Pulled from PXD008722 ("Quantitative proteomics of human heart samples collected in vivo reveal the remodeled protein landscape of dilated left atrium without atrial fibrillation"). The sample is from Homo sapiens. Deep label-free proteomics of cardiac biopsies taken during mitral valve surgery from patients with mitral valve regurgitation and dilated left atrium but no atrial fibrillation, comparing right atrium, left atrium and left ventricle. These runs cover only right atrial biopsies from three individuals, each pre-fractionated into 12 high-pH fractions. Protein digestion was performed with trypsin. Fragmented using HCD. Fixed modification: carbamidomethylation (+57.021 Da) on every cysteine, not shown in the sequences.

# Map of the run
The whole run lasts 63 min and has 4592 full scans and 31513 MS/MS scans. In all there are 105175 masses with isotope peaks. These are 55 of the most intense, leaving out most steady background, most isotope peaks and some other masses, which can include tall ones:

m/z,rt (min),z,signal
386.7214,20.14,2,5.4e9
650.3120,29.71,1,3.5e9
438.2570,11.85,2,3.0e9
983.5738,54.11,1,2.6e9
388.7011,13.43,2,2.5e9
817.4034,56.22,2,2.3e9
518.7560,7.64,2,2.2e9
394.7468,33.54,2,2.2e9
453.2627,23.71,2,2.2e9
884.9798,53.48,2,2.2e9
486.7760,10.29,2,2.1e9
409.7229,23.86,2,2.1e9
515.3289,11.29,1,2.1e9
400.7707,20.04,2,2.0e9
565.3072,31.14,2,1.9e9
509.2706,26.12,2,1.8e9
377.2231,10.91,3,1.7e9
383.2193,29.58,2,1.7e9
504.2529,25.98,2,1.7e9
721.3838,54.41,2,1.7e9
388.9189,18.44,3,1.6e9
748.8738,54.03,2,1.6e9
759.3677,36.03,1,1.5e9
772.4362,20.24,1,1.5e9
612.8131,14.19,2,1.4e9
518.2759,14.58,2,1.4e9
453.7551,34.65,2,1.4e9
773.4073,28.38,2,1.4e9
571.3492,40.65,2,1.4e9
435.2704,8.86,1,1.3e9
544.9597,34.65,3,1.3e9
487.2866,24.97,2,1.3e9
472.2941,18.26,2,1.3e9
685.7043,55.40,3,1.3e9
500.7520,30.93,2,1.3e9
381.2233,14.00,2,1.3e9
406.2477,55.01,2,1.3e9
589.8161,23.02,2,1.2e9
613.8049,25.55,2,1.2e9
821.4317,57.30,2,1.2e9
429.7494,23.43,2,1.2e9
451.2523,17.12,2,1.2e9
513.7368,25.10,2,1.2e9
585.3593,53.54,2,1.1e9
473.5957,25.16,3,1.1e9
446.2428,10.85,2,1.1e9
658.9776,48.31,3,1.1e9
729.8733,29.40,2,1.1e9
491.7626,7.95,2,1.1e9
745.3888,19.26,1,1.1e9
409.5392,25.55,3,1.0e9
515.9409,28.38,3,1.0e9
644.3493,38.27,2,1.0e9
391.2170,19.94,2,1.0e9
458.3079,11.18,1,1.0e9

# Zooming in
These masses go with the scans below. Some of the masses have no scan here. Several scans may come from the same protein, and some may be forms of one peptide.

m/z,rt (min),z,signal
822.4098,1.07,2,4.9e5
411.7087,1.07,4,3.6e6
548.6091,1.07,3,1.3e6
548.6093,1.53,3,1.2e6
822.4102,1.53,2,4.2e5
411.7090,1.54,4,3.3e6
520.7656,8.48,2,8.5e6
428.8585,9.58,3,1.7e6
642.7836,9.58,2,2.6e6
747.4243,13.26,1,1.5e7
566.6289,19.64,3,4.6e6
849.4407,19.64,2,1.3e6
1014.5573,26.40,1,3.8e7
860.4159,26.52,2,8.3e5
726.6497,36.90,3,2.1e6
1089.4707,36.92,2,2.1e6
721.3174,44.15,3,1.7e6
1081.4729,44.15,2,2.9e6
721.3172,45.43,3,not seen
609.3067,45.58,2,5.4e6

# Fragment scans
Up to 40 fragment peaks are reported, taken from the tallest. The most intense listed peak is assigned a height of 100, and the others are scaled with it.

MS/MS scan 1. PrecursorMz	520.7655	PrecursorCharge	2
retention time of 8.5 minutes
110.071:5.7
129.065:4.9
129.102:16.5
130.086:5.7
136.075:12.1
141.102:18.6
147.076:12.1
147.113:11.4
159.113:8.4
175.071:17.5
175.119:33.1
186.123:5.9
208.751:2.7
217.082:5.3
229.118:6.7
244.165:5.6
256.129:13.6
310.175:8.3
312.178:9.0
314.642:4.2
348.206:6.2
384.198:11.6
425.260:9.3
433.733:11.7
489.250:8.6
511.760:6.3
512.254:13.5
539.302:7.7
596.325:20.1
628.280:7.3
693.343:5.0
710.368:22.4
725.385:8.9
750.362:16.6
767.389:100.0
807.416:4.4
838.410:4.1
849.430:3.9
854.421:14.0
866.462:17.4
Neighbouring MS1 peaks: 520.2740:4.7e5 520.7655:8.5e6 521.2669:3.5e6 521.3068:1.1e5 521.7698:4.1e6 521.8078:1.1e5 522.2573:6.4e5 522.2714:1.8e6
Fragment annotation:
y1 +R	175.119
y2 +H	312.178
y3 +L	425.260
y4 +N	539.302
y5 +G	596.325
y6 +N	710.368
y7 +G	767.389
y7++	384.198
y8 +V	866.462
y8++	433.733
b2 +SS	175.071
y6-NH3	693.343
y7-NH3	750.362
y8-NH3	849.430
b3-H2O	256.129
a2	147.076
prec-H2O++	511.760
prec-NH3++	512.254
H immonium	110.071
ID: SSVGNGNLHR [99%]

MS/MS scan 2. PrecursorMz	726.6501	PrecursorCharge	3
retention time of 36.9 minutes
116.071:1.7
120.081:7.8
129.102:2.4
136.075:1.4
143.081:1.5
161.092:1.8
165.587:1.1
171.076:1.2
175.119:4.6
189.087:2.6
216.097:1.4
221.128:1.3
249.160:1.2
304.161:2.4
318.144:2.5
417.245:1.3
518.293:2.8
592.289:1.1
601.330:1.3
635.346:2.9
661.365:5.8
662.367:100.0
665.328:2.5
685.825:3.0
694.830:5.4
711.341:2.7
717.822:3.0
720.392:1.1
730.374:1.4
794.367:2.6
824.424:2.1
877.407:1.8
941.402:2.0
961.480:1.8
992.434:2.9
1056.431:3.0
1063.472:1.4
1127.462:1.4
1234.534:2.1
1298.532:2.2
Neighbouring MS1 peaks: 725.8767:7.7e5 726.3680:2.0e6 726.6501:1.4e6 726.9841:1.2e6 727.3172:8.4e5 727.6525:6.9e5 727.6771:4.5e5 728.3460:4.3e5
Fragment annotation:
y1 +R	175.119
y2 +E	304.161
y3 +L	417.245
y4 +T	518.293
y5 +M[Oxidation]	665.328
y6 +E	794.367
y7 +M[Oxidation]	941.402
y8 +D	1056.431
y9 +A	1127.462
y11 +GN	1298.532
b2 +ST	189.087
y5-CH4SO	601.330
y6-CH4SO	730.374
y7-CH4SO	877.407
y8-CH4SO	992.434
y9-CH4SO	1063.472
y11-CH4SO	1234.534
b2-H2O	171.076
b3-H2O	318.144
a2	161.092
F immonium	120.081
ID: STFTDSQLGNADM[Oxidation]EM[Oxidation]TLER [99%]

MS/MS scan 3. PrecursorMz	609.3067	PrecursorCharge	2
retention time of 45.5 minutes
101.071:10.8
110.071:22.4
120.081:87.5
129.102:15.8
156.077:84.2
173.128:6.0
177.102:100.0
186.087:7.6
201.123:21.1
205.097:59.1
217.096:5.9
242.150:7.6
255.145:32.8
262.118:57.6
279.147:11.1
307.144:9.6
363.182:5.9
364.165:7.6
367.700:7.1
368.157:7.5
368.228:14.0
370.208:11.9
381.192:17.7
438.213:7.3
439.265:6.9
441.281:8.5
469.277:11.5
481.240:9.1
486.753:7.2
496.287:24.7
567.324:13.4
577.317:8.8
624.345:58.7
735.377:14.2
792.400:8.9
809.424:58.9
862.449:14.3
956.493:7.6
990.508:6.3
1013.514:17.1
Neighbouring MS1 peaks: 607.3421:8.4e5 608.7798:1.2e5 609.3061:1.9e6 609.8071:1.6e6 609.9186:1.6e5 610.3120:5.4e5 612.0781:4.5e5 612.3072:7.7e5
Fragment annotation: no ion series assigned
ID: unidentified

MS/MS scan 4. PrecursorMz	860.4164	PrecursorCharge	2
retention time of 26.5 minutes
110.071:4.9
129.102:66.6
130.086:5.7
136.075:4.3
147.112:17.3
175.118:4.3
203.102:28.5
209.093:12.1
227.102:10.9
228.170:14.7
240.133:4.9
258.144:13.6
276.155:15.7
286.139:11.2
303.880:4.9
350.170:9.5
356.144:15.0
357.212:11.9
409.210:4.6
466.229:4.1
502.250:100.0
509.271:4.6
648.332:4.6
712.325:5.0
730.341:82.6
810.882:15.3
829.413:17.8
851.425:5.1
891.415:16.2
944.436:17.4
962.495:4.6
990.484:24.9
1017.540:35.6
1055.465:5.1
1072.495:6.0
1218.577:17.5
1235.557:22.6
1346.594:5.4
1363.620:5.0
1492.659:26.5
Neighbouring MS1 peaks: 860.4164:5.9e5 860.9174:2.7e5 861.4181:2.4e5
Fragment annotation:
y1 +K	147.112
y2 +E	276.155
y4 +PE	502.250
y6 +PM	730.341
y7 +V	829.413
y8 +D	944.436
y9 +Q	1072.495
y10 +Y	1235.557
y11 +Q	1363.620
y12 +E	1492.659
y13++ +K	810.882
b2 +VK	228.170
b3 +E	357.212
b5 +QY	648.332
b7 +QD	891.415
b8 +V	990.484
b10 +PM	1218.577
y1-H2O	129.102
y1-NH3	130.086
y2-H2O	258.144
y6-H2O	712.325
y9-NH3	1055.465
y11-NH3	1346.594
a8	962.495
int PE-H2O	209.093
int PE	227.102
int PEE	356.144
Y immonium	136.075
ID: VKEQYQDVPMPEEK [99%]

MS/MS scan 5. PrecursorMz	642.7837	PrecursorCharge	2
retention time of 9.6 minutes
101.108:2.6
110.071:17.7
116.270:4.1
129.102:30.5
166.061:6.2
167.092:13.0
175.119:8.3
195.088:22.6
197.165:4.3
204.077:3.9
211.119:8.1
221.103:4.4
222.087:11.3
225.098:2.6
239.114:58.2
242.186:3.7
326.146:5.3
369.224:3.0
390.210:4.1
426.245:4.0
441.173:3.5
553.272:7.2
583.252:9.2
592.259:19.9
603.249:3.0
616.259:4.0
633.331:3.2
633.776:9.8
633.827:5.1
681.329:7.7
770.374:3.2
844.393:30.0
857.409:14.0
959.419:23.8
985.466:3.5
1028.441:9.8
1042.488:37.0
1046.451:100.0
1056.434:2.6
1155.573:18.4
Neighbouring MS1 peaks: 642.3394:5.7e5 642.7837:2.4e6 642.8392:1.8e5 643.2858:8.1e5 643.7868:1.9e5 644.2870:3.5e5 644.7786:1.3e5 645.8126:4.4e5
Fragment annotation:
y1 +R	175.119
y3 +SQ	390.210
y4 +Y	553.272
y5 +Q	681.329
y6 +Y	844.393
y7 +D	959.419
y8 +S	1046.451
y9++ +H	592.259
b2 +TH	239.114
b3 +S	326.146
b4 +D	441.173
y8-H2O	1028.441
y9-H2O++	583.252
b2-H2O	221.103
a2	211.119
prec-H2O++	633.776
int HS	225.098
H immonium	110.071
ID: THSDYQYSQR [99%]

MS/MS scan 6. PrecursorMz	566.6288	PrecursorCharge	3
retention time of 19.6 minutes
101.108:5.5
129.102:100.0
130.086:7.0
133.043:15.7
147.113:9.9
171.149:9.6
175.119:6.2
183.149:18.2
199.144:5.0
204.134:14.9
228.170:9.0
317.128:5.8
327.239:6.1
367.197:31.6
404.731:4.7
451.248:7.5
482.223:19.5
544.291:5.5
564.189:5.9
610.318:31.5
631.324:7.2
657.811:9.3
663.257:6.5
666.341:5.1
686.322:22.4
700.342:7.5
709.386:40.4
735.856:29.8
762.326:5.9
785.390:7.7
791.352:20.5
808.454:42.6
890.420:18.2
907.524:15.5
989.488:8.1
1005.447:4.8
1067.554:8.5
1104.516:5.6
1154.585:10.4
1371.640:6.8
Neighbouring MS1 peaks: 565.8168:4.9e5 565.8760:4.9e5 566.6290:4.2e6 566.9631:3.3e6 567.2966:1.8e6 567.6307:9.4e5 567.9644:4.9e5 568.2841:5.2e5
Fragment annotation:
y1 +K	147.113
y2 +G	204.134
y3 +Y	367.197
y4 +D	482.223
y5 +K	610.318
y6 +V	709.386
y7 +V	808.454
y7++	404.731
y8 +V	907.524
y9 +C	1067.554
y10 +S	1154.585
y11++ +C	657.811
y12 +G	1371.640
y12++	686.322
y13++ +V	735.856
y14++ +V	785.390
b2 +KV	228.170
b3 +V	327.239
b5 +GC	544.291
b6 +S	631.324
b7 +C	791.352
b8 +V	890.420
b9 +V	989.488
b12++ +VKD	666.341
y1-H2O	129.102
y1-NH3	130.086
a1	101.108
int VV-CO	171.149
int VV	199.144
int VGC	317.128
C(cam) immonium	133.043
ID: KVVGCSCVVVKDYGK [99%]

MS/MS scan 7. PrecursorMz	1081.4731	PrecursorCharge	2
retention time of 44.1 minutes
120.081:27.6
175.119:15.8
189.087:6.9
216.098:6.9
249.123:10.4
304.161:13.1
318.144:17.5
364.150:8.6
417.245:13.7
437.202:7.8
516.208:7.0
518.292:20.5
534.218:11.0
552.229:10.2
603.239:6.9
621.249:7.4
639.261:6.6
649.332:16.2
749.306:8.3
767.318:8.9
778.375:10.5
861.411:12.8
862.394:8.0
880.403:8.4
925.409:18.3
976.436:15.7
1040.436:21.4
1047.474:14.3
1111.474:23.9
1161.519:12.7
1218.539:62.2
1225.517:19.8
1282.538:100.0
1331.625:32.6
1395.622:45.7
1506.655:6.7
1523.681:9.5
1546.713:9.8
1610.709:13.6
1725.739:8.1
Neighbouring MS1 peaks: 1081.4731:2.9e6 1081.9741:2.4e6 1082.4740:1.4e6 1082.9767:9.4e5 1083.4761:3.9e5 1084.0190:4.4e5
Against scan 2, this peptide measures about 16.00 Da lighter. Recurring here: that scan's b2, y1, y2, y3 and y4. Shifted by that mass: scan 2's y5 to 649.332, y6 to 778.375, y7 to 925.409, y8 to 1040.436, y9 to 1111.474.
Fragment annotation:
y1 +R	175.119
y2 +E	304.161
y3 +L	417.245
y4 +T	518.292
y5 +M	649.332
y6 +E	778.375
y7 +M[Oxidation]	925.409
y8 +D	1040.436
y9 +A	1111.474
y10 +N	1225.517
y11 +G	1282.538
y12 +L	1395.622
y13 +Q	1523.681
y14 +S	1610.709
y15 +D	1725.739
b2 +ST	189.087
b4 +FT	437.202
b5 +D	552.229
b6 +S	639.261
b7 +Q	767.318
b8 +L	880.403
y7-CH4SO	861.411
y8-CH4SO	976.436
y9-CH4SO	1047.474
y10-CH4SO	1161.519
y11-CH4SO	1218.539
y12-CH4SO	1331.625
y13-NH3	1506.655
y14-CH4SO	1546.713
b3-H2O	318.144
b5-H2O	534.218
b6-H2O	621.249
b7-H2O	749.306
b8-H2O	862.394
int SQ	216.098
int TF	249.123
int FTD	364.150
F immonium	120.081
ID: STFTDSQLGNADM[Oxidation]EMTLER [99%]

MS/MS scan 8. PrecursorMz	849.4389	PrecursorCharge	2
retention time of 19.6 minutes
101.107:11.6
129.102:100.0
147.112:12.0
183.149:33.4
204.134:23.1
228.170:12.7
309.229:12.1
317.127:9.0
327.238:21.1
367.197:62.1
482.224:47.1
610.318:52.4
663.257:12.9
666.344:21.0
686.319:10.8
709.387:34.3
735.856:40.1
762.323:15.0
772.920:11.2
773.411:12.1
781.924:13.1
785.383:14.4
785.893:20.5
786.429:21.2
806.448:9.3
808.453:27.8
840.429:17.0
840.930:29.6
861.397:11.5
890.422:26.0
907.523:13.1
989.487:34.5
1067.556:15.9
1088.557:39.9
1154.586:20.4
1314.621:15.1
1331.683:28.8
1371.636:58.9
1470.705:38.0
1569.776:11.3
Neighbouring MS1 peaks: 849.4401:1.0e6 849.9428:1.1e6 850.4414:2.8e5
The same neutral mass as scan 6, at another charge and at about the same time. The peaks in common include that scan's y7, y8, y9, y10, y12, y12++, y13++ and y14++.
Fragment annotation:
y1 +K	147.112
y2 +G	204.134
y3 +Y	367.197
y4 +D	482.224
y5 +K	610.318
y6 +V	709.387
y7 +V	808.453
y8 +V	907.523
y9 +C	1067.556
y10 +S	1154.586
y11 +C	1314.621
y12 +G	1371.636
y12++	686.319
y13 +V	1470.705
y13++	735.856
y14 +V	1569.776
y14++	785.383
b2 +KV	228.170
b3 +V	327.238
b8	890.422
b9 +V	989.487
b10 +V	1088.557
b12 +KD	1331.683
b12++	666.344
y1-H2O	129.102
b3-H2O	309.229
a1	101.107
prec-H2O++	840.429
prec-NH3++	840.930
int VGC	317.127
ID: KVVGCSCVVVKDYGK [99%]

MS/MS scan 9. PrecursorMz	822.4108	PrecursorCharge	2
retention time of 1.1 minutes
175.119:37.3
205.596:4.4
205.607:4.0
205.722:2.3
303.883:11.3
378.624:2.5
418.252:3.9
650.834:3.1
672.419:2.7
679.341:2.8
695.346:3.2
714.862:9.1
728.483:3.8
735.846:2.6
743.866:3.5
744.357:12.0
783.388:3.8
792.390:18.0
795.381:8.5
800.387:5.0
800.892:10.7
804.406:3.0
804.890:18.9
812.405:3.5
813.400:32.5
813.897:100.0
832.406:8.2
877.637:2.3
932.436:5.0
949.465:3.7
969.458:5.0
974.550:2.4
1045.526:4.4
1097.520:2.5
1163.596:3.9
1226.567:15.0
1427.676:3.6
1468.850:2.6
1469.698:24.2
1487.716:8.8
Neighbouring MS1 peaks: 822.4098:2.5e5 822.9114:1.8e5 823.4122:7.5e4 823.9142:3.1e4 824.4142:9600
Fragment annotation:
y1 +R	175.119
y3 +SR	418.252
y6 +HQE	812.405
y7 +H	949.465
y9 +TL	1163.596
y10++ +H	650.834
y11++ +G	679.341
y12++ +A	714.862
b7	695.346
b8 +H	832.406
b9 +H	969.458
b10 +Q	1097.520
b11 +E	1226.567
b13 +SR	1469.698
y6-NH3	795.381
y7-NH3	932.436
y8-NH3	1045.526
a8	804.406
prec-H2O++	813.400
prec-NH3++	813.897
ID: SQAGHTLHHQESRR [99%]

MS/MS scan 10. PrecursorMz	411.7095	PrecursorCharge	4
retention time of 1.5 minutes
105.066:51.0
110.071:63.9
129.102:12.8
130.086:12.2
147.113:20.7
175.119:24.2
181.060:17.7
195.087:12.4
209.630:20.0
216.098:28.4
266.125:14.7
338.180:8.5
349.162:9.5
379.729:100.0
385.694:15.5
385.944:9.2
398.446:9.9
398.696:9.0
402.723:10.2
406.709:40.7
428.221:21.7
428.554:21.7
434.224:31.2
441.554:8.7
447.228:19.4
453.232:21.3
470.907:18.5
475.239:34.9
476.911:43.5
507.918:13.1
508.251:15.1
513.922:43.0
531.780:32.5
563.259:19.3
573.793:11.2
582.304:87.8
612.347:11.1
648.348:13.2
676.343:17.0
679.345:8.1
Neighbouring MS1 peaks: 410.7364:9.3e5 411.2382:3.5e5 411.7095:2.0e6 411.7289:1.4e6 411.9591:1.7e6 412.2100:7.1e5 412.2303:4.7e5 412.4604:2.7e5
Fragment annotation:
y1 +R	175.119
y3++ +SR	209.630
y5++ +QE	338.180
y6++ +H	406.709
y7++ +H	475.239
y8++ +L	531.780
y9++ +T	582.304
y10+++ +H	434.224
y11++ +G	679.345
y11+++	453.232
y12+++ +A	476.911
b2 +SQ	216.098
y9-NH3++	573.793
int GH	195.087
int HQ	266.125
H immonium	110.071
ID: SQAGHTLHHQESRR [99%]

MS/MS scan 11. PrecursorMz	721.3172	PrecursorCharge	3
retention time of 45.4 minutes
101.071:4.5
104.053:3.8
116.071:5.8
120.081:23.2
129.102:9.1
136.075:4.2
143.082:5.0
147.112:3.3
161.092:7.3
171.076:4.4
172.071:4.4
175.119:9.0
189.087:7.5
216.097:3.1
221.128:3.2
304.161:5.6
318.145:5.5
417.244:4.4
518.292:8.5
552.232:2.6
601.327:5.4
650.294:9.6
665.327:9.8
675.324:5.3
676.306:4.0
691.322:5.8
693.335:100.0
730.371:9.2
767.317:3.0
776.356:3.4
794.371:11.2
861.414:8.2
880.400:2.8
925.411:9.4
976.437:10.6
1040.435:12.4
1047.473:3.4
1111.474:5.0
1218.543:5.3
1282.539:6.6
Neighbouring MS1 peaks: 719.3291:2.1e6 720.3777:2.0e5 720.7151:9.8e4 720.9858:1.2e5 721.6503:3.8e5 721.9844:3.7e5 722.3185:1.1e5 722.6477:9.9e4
Same neutral mass as scan 7, in a different charge state. A modification may sit on another residue here, which would move the fragments between the two sites. Shared peaks include that scan's y1, y2, y3, y4, y7, y8, y9 and y11.
Fragment annotation:
y1 +R	175.119
y2 +E	304.161
y3 +L	417.244
y4 +T	518.292
y5 +M[Oxidation]	665.327
y6 +E	794.371
y7 +M	925.411
y8 +D	1040.435
y9 +A	1111.474
y11 +GN	1282.539
b2 +ST	189.087
b5 +FTD	552.232
b7 +SQ	767.317
b8 +L	880.400
y5-CH4SO	601.327
y6-CH4SO	730.371
y6-H2O	776.356
y7-CH4SO	861.414
y8-CH4SO	976.437
y9-CH4SO	1047.473
y11-CH4SO	1218.543
b2-H2O	171.076
b3-H2O	318.145
a2	161.092
int GN	172.071
int SQ	216.097
Q immonium	101.071
M immonium	104.053
F immonium	120.081
ID: STFTDSQLGNADMEM[Oxidation]TLER [99%]

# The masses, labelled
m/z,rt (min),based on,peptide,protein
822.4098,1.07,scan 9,SQAGHTLHHQESRR,PKP2
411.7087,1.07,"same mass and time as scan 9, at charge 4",SQAGHTLHHQESRR,PKP2
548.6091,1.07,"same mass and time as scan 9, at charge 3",SQAGHTLHHQESRR,PKP2
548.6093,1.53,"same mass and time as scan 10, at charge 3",SQAGHTLHHQESRR,PKP2
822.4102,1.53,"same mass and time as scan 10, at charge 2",SQAGHTLHHQESRR,PKP2
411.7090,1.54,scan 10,SQAGHTLHHQESRR,PKP2
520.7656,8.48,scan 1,SSVGNGNLHR,PKP2
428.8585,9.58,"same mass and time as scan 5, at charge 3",THSDYQYSQR,PKP2
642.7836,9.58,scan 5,THSDYQYSQR,PKP2
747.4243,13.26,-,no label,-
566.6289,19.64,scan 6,KVVGCSCVVVKDYGK,RPS12
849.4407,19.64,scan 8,KVVGCSCVVVKDYGK,RPS12
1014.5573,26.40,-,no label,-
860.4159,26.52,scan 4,VKEQYQDVPMPEEK,PKP2
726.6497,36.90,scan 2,STFTDSQLGNADM[Oxidation]EM[Oxidation]TLER,PKP2
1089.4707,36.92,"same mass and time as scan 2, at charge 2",STFTDSQLGNADM[Oxidation]EM[Oxidation]TLER,PKP2
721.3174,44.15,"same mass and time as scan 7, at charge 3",STFTDSQLGNADM[Oxidation]EMTLER,PKP2
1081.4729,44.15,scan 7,STFTDSQLGNADM[Oxidation]EMTLER,PKP2
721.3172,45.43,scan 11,STFTDSQLGNADMEM[Oxidation]TLER,PKP2
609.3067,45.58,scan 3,no label,-

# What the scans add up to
- Scans 1, 2, 4, 5, 7, 9, 10 and 11: 5 peptides of Plakophilin-2 (PKP2, Q99959). These scans cover residues 70-79, 162-185, 337-355 and 655-668 of its 881 residues.